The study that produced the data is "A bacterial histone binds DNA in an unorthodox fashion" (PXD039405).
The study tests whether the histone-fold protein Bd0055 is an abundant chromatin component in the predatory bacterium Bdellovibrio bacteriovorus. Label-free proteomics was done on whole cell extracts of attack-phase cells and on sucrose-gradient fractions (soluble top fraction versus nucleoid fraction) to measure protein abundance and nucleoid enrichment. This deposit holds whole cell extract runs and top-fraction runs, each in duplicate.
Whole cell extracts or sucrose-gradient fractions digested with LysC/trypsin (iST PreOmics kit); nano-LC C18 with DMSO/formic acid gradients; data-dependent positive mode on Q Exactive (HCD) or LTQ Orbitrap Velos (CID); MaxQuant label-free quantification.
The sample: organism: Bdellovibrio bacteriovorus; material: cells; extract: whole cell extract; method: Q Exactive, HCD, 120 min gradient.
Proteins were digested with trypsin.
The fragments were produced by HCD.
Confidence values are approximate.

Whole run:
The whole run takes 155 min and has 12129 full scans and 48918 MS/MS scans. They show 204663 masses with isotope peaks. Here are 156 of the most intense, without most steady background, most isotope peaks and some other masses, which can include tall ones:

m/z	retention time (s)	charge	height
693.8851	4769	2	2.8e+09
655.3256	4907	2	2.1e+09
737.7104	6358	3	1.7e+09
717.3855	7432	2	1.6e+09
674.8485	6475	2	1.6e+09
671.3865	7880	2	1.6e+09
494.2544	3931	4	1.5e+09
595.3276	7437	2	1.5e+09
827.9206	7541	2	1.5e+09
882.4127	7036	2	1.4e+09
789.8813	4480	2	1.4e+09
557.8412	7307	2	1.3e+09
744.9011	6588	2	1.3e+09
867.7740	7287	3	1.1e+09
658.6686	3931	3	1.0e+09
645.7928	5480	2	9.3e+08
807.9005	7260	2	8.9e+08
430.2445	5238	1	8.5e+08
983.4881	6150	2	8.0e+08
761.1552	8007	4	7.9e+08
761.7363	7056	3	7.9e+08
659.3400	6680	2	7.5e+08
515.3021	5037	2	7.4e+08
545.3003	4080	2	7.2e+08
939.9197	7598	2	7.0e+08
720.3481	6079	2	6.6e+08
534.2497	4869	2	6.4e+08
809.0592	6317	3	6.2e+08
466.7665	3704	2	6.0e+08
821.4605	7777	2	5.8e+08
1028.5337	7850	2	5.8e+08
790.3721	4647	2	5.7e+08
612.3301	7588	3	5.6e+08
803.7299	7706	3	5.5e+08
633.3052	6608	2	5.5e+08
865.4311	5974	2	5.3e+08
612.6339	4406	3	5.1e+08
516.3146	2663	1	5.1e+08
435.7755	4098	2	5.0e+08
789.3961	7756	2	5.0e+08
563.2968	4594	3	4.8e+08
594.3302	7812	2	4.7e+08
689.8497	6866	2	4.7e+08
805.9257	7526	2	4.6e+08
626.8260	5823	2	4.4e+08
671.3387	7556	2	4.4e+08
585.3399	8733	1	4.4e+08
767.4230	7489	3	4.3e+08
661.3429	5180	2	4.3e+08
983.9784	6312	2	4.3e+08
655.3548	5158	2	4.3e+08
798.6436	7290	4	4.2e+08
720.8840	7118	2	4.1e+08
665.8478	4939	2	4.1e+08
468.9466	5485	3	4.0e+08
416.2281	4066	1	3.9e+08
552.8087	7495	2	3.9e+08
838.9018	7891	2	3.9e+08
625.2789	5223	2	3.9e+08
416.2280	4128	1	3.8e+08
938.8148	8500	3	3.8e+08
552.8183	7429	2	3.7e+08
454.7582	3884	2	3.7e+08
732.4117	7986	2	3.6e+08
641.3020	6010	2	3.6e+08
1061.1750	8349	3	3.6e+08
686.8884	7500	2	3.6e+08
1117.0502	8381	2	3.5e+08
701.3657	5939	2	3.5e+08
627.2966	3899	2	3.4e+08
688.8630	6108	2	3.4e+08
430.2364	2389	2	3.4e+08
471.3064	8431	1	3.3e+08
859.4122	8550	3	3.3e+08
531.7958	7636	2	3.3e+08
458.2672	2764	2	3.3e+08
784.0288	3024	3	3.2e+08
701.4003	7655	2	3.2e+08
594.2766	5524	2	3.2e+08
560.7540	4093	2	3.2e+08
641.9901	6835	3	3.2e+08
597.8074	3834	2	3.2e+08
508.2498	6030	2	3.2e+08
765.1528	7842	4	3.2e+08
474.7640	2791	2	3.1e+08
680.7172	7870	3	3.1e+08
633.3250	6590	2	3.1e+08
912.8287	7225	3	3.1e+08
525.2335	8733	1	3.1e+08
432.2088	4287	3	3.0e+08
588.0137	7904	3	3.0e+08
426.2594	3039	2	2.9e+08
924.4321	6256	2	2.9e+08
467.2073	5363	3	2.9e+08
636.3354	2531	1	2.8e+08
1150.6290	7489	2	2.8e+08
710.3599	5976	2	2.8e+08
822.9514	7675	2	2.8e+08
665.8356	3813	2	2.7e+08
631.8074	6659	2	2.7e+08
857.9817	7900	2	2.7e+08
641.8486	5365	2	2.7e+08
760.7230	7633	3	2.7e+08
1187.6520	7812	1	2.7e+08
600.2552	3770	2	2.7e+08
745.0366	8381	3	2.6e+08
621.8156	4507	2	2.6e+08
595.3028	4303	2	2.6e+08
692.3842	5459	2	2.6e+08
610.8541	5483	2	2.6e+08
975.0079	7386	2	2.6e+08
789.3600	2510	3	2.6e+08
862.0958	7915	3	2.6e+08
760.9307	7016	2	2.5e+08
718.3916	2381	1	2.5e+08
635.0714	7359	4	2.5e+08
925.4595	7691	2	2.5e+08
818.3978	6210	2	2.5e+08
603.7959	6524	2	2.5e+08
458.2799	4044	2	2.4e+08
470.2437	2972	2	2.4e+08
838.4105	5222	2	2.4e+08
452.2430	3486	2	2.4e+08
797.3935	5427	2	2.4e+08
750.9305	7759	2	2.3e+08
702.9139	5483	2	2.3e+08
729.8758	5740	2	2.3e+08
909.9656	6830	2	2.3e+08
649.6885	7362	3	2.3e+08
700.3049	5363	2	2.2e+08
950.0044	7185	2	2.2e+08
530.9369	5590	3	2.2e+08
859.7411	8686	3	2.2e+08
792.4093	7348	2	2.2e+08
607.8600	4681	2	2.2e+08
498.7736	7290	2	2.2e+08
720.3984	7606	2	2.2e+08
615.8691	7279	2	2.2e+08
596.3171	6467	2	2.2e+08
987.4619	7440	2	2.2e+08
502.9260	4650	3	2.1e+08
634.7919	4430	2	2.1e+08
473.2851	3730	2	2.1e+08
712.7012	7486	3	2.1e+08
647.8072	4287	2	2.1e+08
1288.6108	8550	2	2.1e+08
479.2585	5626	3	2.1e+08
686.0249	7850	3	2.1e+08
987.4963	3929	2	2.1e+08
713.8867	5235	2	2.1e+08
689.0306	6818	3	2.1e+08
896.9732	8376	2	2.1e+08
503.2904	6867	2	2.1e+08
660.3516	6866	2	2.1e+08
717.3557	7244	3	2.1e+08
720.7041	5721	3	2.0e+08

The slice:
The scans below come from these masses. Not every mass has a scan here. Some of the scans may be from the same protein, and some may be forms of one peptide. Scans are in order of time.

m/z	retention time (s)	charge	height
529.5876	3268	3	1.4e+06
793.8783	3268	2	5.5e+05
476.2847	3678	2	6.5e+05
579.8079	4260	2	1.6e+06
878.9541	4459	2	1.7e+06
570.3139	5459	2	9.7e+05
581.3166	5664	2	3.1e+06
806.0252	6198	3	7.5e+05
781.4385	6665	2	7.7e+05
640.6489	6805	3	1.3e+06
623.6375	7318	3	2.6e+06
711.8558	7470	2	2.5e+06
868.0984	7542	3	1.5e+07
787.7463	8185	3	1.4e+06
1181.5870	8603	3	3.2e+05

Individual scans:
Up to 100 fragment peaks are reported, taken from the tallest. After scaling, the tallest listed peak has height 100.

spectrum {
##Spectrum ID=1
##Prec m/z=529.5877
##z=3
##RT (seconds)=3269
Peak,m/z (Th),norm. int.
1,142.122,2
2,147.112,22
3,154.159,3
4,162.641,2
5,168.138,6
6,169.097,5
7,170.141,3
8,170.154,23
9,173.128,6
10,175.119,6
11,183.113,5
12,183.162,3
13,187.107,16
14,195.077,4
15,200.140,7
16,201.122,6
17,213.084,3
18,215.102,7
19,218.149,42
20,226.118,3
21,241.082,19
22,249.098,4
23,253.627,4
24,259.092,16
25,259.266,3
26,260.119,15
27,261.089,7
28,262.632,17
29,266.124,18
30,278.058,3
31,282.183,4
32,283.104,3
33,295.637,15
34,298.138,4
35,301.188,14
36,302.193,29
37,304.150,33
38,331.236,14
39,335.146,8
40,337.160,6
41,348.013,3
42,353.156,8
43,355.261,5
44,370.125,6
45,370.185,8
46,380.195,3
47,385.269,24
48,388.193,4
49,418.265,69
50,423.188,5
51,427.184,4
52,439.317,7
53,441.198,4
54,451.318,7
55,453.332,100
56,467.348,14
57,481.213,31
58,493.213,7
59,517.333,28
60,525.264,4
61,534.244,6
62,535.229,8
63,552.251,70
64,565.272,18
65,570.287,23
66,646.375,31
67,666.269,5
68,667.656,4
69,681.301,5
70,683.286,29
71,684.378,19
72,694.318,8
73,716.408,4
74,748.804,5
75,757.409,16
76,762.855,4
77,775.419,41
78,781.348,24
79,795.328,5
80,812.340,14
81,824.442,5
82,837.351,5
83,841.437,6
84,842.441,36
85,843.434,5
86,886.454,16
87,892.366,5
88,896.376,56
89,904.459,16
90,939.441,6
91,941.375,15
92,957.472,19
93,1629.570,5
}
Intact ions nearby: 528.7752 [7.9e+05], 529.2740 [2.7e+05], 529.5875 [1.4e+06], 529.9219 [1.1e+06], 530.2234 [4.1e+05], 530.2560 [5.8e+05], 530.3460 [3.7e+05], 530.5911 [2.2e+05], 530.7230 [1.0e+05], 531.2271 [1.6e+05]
Matched peaks:
y1	147.112
y2	218.149
y3	331.236
y4	418.265
y5	517.333
y6	646.375
y7	775.419
y8	904.459
b3	353.156
b4	481.213
b5	552.251
b6	683.286
b7	812.340
b8	941.375
y2-H2O	200.140
y2-NH3	201.122
y7-H2O	757.409
y8-H2O	886.454
b3-H2O	335.146
b5-H2O	534.244
b5-NH3	535.229
b6-NH3	666.269
int HQA	337.160
Potential peptides:
1) SQHQAMEEEVSIAK, probability 0.99
From: Outer membrane export factor (tolC, Q6MPG7)

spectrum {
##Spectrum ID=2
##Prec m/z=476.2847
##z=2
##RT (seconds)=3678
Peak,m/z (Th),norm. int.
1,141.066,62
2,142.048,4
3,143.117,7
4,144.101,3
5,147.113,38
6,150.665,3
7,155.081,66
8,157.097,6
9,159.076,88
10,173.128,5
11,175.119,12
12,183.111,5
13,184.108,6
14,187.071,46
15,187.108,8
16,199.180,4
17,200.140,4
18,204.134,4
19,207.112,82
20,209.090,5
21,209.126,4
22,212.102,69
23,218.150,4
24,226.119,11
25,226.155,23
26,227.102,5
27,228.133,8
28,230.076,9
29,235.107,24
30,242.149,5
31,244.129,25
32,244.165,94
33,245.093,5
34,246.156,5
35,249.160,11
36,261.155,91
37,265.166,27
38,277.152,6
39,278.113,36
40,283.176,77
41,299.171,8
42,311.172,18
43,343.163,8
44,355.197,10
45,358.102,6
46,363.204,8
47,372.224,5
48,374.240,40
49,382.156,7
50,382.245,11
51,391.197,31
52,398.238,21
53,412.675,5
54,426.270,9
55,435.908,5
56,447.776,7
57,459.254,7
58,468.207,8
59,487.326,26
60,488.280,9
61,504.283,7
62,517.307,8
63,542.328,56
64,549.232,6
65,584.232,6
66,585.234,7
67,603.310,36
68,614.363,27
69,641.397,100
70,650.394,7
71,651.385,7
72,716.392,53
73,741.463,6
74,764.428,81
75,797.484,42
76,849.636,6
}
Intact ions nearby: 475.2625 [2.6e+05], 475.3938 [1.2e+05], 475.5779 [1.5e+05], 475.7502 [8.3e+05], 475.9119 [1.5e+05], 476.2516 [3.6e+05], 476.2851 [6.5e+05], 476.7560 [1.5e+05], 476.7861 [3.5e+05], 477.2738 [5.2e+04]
Matched peaks:
y1	147.113
y2	244.165
y3	372.224
y5	542.328
y6	641.397
y8	797.484
y9 2+	447.776
b2	155.081
b3	212.102
b4	311.172
y2-H2O	226.155
y3-NH3	355.197
a3	184.108
a4	283.176
int GLQ	299.171
int VGLQ	398.238
Potential peptides:
1) GPGVVGLQPK, probability 0.99
From: Protein ApaG (apaG, Q6MK56)

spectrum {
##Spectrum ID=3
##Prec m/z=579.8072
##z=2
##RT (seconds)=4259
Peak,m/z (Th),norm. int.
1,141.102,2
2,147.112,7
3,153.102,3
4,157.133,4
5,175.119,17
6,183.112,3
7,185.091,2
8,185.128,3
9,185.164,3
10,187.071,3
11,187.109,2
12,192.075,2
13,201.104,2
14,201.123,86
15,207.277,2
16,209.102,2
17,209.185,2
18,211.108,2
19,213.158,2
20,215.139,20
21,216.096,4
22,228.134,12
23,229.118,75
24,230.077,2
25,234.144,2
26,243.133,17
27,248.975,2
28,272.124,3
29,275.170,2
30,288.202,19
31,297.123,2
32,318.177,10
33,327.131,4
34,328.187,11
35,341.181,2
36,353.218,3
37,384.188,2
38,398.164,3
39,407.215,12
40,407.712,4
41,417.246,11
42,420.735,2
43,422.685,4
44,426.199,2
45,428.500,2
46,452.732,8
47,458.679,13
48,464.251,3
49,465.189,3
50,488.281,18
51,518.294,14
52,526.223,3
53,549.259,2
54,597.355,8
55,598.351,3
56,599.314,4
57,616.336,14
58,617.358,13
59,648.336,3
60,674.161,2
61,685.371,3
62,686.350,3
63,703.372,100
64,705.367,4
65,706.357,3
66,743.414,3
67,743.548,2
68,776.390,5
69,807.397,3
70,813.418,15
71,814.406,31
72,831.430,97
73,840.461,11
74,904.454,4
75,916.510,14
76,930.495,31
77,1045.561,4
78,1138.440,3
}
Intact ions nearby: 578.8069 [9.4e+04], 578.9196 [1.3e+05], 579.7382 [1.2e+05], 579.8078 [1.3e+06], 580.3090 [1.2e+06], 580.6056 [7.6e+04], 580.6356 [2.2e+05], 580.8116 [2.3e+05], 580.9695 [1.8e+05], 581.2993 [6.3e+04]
Matched peaks:
y1	175.119
y2	288.202
y3	417.246
y4	488.281
y5	616.336
y6	703.372
y7	831.430
y8	930.495
b2	229.118
b3	328.187
y5-NH3	599.314
y6-H2O	685.371
y6-NH3	686.350
y7-H2O	813.418
y7-NH3	814.406
y7-H2O 2+	407.215
y7-NH3 2+	407.712
b2-H2O	211.108
a2	201.123
int LV-CO	185.164
int LV	213.158
int EI-CO	215.139
int QS	216.096
int VQ	228.134
int EI	243.133
Potential peptides:
1) DLVQSQAEIR, probability 0.99
From: Outer membrane export factor (tolC, Q6MPG7)
Probably mixed in: ALAPTAEALM[+15.9949]R, 2+, precursor 580.31. Ions: b2 185.128, b4 353.218, y6 706.357, y7 807.397, y8 904.454

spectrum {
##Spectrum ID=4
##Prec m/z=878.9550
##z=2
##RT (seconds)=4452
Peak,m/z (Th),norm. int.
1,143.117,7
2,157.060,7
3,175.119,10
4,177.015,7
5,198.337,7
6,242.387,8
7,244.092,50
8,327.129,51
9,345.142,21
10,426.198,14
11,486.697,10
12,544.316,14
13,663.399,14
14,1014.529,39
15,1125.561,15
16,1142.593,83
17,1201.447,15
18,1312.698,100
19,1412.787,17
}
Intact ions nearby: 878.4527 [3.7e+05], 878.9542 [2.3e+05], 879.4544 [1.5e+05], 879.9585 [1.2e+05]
Matched peaks:
y1	175.119
y4	544.316
y8	1014.529
y9	1142.593
y11	1312.698
b2	244.092
b3	345.142
y9-NH3	1125.561
b3-H2O	327.129
b4-H2O	426.198
Potential peptides:
1) NETVGIQNEQVQQIR via the M+1 peak, probability 0.99
From: Outer membrane export factor (tolC, Q6MPG7)

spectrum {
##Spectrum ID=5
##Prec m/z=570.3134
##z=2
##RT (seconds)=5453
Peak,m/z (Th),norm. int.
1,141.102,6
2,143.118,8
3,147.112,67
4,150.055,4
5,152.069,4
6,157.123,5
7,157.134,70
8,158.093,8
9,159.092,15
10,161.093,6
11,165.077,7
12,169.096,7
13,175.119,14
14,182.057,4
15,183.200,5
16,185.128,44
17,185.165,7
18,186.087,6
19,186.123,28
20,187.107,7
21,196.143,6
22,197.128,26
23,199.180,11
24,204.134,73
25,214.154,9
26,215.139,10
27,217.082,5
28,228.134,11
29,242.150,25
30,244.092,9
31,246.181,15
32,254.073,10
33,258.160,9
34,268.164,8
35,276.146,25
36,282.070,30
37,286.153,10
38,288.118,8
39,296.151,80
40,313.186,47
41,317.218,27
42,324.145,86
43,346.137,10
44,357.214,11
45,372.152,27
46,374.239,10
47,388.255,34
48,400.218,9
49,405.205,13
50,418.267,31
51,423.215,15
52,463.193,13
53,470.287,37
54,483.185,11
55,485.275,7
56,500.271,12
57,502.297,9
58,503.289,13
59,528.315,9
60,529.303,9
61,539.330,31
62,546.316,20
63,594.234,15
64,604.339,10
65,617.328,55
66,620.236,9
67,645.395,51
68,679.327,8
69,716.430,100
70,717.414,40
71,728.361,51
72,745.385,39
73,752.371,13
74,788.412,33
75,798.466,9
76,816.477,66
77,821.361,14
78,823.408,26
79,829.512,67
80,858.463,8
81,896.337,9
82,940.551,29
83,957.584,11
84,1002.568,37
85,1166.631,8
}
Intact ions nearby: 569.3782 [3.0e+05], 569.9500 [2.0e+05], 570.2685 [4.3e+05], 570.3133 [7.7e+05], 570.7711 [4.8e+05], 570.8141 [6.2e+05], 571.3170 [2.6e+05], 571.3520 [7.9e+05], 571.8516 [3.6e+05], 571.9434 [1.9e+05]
Matched peaks:
y1	147.112
y2	204.134
y3	317.218
y4	388.255
y7	717.414
y8	816.477
y9	1002.568
b2	324.145
b3	423.215
b6	752.371
b7	823.408
y2-H2O	186.123
y2-NH3	187.107
y5-H2O	485.275
y8-H2O	798.466
b3-H2O	405.205
a2	296.151
int ALG	242.150
int TDA	288.118
Imm-W	159.092
Potential peptides:
1) HWVITDALGK, probability 0.99
From: Protein ApaG (apaG, Q6MK56)

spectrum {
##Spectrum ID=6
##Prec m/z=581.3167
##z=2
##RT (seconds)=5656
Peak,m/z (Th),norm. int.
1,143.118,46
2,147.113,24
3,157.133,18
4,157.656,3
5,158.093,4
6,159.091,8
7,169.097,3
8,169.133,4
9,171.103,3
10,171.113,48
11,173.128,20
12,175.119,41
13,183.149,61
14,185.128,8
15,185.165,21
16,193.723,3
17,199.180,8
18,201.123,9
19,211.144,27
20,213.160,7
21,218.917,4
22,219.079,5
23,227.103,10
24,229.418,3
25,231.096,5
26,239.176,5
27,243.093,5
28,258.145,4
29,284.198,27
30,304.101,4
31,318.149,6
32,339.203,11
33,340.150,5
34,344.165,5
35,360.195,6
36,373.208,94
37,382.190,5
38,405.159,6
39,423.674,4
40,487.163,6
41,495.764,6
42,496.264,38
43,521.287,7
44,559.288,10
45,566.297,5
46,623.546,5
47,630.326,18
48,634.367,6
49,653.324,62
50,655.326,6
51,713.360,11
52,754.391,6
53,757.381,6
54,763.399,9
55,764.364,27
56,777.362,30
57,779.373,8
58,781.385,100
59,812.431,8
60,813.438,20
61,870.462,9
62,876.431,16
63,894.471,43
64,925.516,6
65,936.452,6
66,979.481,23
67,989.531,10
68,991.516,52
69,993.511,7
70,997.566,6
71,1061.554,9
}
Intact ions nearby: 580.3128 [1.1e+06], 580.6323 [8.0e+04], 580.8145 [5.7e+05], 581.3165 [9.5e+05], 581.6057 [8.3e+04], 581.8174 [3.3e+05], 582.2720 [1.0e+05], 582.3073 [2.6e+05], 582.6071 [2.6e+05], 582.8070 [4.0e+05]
Matched peaks:
y1	175.119
y4	566.297
y5	653.324
y6	781.385
y7	894.471
y8	991.516
y8 2+	496.264
b2	171.113
y1-NH3	158.093
y6-NH3	764.364
y6-H2O 2+	382.190
a2	143.118
int AP	169.097
int PL-CO	183.149
int PL	211.144
int PLQ	339.203
Potential peptides:
1) VAPLQSYLDR, probability 0.99
From: Outer membrane export factor (tolC, Q6MPG7)

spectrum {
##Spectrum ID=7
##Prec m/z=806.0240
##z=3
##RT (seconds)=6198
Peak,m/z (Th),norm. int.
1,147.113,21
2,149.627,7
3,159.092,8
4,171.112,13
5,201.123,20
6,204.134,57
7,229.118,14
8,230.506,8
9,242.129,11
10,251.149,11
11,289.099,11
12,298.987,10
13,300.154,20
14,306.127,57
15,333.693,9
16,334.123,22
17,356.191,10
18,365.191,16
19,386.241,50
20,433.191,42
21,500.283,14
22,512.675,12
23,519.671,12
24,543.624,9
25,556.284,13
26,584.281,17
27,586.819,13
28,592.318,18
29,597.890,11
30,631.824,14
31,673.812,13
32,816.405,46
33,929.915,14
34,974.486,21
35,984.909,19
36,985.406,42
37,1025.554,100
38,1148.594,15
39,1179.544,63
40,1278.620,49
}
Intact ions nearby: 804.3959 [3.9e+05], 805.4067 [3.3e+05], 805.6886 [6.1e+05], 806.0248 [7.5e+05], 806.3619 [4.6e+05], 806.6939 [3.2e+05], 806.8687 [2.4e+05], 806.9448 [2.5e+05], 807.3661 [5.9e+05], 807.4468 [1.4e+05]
Matched peaks: no assignments
Potential peptides: not identified
Several fragments fit a peptide of similar m/z: M[+15.9949]WVDYC[+57.0215]QLNPAAK, 2+, precursor 806.37. Ions: y1 147.113, b2 334.123, y4 386.241, b3 433.191, y5 500.283, y10 1179.544, y11 1278.620

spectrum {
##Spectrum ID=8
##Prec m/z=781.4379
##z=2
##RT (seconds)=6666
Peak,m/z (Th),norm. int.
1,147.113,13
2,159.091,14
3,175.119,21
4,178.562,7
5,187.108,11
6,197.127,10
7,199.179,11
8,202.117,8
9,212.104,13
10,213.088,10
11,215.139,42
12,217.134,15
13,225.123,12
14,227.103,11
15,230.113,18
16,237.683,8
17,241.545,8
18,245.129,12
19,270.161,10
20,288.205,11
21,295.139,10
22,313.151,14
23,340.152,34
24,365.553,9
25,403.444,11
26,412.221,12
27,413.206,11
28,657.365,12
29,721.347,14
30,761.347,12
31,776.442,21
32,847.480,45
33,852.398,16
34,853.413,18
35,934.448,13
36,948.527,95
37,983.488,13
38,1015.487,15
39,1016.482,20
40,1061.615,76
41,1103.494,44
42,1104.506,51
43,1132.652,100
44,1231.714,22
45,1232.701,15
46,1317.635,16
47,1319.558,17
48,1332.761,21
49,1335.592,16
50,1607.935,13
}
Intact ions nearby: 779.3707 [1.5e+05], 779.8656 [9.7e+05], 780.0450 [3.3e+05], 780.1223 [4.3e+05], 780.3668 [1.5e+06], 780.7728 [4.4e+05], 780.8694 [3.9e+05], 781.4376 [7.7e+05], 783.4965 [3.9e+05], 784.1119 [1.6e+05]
Matched peaks:
y1	175.119
y6	776.442
y7	847.480
y8	948.527
y9	1061.615
y10	1132.652
y11	1231.714
y12	1332.761
b2	230.113
b2-H2O	212.104
b2-NH3	213.088
b3-H2O	313.151
b4-H2O	412.221
b4-NH3	413.206
a2	202.117
int LT-H2O	197.127
int LT	215.139
Potential peptides:
1) QTTVALTANQVLFR, probability 0.99
From: Outer membrane export factor (tolC, Q6MPG7)

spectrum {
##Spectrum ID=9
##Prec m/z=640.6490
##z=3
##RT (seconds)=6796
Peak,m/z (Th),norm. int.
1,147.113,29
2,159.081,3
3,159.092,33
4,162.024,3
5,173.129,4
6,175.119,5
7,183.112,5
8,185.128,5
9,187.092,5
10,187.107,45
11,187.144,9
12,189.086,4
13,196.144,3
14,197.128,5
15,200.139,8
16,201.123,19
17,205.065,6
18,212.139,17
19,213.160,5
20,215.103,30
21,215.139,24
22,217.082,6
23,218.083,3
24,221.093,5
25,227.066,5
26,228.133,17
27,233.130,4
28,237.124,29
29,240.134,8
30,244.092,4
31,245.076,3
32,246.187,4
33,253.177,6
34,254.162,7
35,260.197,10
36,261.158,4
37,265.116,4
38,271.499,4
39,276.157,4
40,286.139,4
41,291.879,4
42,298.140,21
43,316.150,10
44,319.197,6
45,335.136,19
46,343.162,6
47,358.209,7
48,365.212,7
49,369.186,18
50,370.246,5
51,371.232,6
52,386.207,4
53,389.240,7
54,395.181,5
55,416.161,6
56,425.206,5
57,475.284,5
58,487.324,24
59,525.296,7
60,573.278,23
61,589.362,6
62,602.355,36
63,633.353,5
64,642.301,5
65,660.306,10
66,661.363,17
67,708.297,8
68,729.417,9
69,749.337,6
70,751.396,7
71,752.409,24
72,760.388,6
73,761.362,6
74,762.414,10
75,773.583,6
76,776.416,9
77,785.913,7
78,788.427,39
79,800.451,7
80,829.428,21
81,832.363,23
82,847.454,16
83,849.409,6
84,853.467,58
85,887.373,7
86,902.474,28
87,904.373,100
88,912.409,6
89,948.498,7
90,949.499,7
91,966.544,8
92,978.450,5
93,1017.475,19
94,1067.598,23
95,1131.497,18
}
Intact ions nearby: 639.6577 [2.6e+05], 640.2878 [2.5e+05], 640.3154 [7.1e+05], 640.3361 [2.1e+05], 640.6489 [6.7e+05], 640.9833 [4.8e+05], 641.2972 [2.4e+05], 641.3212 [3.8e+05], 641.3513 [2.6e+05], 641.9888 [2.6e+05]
Matched peaks:
y1	147.113
y2	260.197
y4	487.324
y5	602.355
y6	788.427
y7	902.474
b2	254.162
b3	369.186
b5	573.278
b6	660.306
b7 2+	395.181
b8	904.373
b9	1017.475
b10	1131.497
y3-H2O	370.246
y3-NH3	371.232
y6-NH3 2+	386.207
b6-H2O	642.301
b12-NH3 2+	708.297
int DLN	343.162
Imm-W	159.092
Potential peptides:
1) RPDGFSEDLNWDVQLK via the M+1 peak, probability 0.99
From: Outer membrane export factor (tolC, Q6MPG7)

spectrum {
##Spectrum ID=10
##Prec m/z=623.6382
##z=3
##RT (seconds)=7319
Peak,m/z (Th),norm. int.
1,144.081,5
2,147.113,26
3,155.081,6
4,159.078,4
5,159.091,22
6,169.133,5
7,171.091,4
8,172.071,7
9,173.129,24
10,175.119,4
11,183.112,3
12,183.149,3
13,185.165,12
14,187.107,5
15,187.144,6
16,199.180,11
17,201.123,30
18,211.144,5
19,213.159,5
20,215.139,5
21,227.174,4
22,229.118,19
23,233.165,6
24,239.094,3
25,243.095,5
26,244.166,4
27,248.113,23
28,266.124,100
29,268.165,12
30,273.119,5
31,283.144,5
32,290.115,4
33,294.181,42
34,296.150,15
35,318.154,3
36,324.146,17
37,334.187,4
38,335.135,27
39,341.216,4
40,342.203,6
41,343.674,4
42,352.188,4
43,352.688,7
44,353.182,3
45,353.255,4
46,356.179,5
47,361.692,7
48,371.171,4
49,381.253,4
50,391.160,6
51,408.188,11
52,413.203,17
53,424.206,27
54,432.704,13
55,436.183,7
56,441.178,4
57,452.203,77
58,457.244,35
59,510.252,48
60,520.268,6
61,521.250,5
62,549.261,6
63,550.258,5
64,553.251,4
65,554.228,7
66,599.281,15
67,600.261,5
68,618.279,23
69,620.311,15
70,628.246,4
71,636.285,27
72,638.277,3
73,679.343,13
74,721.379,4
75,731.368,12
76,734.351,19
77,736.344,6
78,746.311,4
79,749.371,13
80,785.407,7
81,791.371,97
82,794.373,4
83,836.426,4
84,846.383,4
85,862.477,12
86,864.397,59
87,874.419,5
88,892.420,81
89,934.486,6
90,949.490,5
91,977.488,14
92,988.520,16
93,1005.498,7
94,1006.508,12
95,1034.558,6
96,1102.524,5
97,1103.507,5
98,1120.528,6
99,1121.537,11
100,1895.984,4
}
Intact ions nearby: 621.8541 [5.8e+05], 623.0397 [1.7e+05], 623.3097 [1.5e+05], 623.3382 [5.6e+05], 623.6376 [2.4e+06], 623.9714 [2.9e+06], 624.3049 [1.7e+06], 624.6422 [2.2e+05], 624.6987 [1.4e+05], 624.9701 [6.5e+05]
Matched peaks:
y1	147.113
y2	294.181
y3	457.244
y4	620.311
y5	734.351
y6	791.371
y7	892.420
y8	1005.498
y9	1120.528
b3	266.124
b4	452.203
b5	549.261
b6	636.285
b7	749.371
b8	864.397
b8 2+	432.704
b9	977.488
y9-H2O	1102.524
y9-NH3	1103.507
b3-H2O	248.113
b6-H2O	618.279
b7-H2O	731.368
b8-H2O	846.383
a4	424.206
a7	721.379
a9	949.490
int TG	159.078
int GN	172.071
int SL-CO	173.129
int SL-H2O	183.112
int LT-CO	187.144
int SL	201.123
int LT	215.139
int LD	229.118
int TGN	273.119
int HW-CO	296.150
int HW	324.146
int GNY	335.135
int LDL	342.203
int WPS	371.171
int PSLD	413.203
int TGNY	436.183
int NYY	441.178
Imm-W	159.091
Potential peptides:
1) GAHWPSLDLTGNYYFK, probability 0.99
From: Outer membrane export factor (tolC, Q6MPG7)

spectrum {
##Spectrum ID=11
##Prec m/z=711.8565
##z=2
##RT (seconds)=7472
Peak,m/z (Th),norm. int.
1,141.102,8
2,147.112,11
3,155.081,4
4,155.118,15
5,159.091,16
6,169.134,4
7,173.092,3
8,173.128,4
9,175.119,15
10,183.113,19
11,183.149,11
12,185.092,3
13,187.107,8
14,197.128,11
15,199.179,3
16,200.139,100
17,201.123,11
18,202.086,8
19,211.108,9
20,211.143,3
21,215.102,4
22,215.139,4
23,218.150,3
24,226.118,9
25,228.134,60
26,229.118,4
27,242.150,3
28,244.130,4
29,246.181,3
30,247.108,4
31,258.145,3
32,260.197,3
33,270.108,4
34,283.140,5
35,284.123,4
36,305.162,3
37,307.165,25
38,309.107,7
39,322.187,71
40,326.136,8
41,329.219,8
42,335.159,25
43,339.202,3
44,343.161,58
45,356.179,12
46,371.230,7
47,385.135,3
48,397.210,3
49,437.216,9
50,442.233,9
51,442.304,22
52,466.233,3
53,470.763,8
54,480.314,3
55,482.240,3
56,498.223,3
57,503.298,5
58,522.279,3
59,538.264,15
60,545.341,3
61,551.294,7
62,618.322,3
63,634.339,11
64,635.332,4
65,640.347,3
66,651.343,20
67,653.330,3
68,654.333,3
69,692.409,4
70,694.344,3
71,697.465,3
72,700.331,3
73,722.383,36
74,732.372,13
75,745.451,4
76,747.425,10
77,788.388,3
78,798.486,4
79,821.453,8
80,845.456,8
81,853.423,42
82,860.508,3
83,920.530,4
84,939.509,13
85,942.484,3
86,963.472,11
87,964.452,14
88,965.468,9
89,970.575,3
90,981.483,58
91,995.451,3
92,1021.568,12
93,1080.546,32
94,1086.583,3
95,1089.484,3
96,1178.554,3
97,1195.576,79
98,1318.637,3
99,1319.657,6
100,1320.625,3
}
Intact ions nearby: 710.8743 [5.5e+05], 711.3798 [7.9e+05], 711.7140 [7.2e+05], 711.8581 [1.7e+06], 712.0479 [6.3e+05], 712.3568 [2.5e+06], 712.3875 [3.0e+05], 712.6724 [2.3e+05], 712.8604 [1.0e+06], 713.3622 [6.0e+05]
Matched peaks:
y1	175.119
y2	322.187
y3	437.216
y4	538.264
y5	651.343
y6	722.383
y7	853.423
y8	981.483
y9	1080.546
y10	1195.576
b2	228.134
b3	343.161
b4	442.233
y2-NH3	305.162
y8-H2O	963.472
y8-NH3	964.452
y8-H2O 2+	482.240
y10-NH3	1178.554
b2-NH3	211.108
b3-NH3	326.136
a2	200.139
int DV-CO	187.107
int LT-H2O	197.128
int ID-CO	201.123
int DV	215.102
int LT	215.139
int ID	229.118
Potential peptides:
1) NIDVQMALTDFR, probability 0.99
From: Outer membrane export factor (tolC, Q6MPG7)

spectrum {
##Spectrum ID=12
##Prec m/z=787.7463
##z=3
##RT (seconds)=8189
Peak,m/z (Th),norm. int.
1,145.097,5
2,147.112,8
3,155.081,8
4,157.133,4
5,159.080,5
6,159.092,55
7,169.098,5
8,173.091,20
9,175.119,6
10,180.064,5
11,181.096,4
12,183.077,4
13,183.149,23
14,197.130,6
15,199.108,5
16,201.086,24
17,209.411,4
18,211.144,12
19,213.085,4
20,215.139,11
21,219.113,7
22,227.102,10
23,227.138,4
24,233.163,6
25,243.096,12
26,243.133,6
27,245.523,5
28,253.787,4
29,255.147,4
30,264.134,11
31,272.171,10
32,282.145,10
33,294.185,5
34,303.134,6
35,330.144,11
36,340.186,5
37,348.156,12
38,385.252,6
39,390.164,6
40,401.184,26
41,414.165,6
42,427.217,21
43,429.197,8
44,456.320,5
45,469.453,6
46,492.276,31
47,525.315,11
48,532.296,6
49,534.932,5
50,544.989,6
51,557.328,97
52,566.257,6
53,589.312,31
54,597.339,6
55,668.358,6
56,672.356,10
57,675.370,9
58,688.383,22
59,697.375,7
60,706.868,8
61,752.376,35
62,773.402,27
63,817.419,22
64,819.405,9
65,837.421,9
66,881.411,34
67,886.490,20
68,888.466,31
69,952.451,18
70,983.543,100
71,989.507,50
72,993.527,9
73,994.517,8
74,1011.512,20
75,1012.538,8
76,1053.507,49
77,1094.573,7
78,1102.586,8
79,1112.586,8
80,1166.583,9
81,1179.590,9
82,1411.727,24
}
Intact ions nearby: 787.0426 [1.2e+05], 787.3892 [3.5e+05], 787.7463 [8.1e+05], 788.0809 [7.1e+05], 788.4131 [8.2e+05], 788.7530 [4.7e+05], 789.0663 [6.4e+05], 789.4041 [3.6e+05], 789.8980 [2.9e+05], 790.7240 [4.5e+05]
Matched peaks:
y1	147.112
y5	557.328
y6	672.356
y7	773.402
y8	886.490
y9	983.543
y9 2+	492.276
y10	1112.586
y13	1411.727
b2	201.086
b3	348.156
b5	566.257
b8	837.421
y10-H2O	1094.573
y13-H2O 2+	697.375
b2-H2O	183.077
b3-H2O	330.144
b4-H2O	401.184
b8-H2O	819.405
a2	173.091
int EPL	340.186
int PLTD	427.217
int PTTE	429.197
Potential peptides:
1) EAFAFLTGLPTTEPLTDPELAK, probability 0.99
From: Outer membrane export factor (tolC, Q6MPG7)
Probably mixed in: APSWLLGTGAGWITAEYGM[+15.9949]LPR, 3+, precursor 788.40. Ions: b2 169.098, y1 175.119, y2 272.171, y5 589.312, y6 752.376, y8 952.451, y9 1053.507, y10 1166.583

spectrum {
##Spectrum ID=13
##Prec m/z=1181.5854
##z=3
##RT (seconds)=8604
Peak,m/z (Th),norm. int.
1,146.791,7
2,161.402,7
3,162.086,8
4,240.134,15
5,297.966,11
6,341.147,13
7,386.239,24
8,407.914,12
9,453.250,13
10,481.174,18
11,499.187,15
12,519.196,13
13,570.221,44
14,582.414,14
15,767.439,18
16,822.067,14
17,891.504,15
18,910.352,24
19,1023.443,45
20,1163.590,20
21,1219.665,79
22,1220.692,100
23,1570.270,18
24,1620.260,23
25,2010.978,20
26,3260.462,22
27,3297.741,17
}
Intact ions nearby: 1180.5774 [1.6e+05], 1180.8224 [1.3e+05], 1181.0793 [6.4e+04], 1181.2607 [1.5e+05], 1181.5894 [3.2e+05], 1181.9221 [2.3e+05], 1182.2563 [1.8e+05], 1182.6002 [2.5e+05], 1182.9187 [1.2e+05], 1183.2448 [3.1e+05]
Matched peaks: no assignments
Potential peptides: unidentified

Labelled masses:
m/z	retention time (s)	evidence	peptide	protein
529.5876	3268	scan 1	SQHQAMEEEVSIAK	tolC
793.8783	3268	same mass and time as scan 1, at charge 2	SQHQAMEEEVSIAK	tolC
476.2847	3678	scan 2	GPGVVGLQPK	apaG
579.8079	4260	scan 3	DLVQSQAEIR	tolC
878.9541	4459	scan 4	NETVGIQNEQVQQIR via the M+1 peak	tolC
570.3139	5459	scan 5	HWVITDALGK	apaG
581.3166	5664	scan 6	VAPLQSYLDR	tolC
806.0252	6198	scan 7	unknown	-
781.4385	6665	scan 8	QTTVALTANQVLFR	tolC
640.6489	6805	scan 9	RPDGFSEDLNWDVQLK via the M+1 peak	tolC
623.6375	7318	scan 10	GAHWPSLDLTGNYYFK	tolC
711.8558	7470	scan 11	NIDVQMALTDFR	tolC
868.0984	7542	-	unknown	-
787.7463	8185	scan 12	EAFAFLTGLPTTEPLTDPELAK	tolC
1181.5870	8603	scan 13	unknown	-

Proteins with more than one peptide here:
- Scans 1, 3, 4, 6, 8, 9, 10, 11 and 12: 9 peptides of Outer membrane export factor (tolC, Q6MPG7). These scans cover residues 45-59, 98-111, 124-133, 215-236, 240-249, 261-306 and 388-399 of its 434 residues.
- Scans 2 and 5: 2 peptides of Protein ApaG (apaG, Q6MK56). These scans cover residues 51-60 and 66-75 of its 127 residues.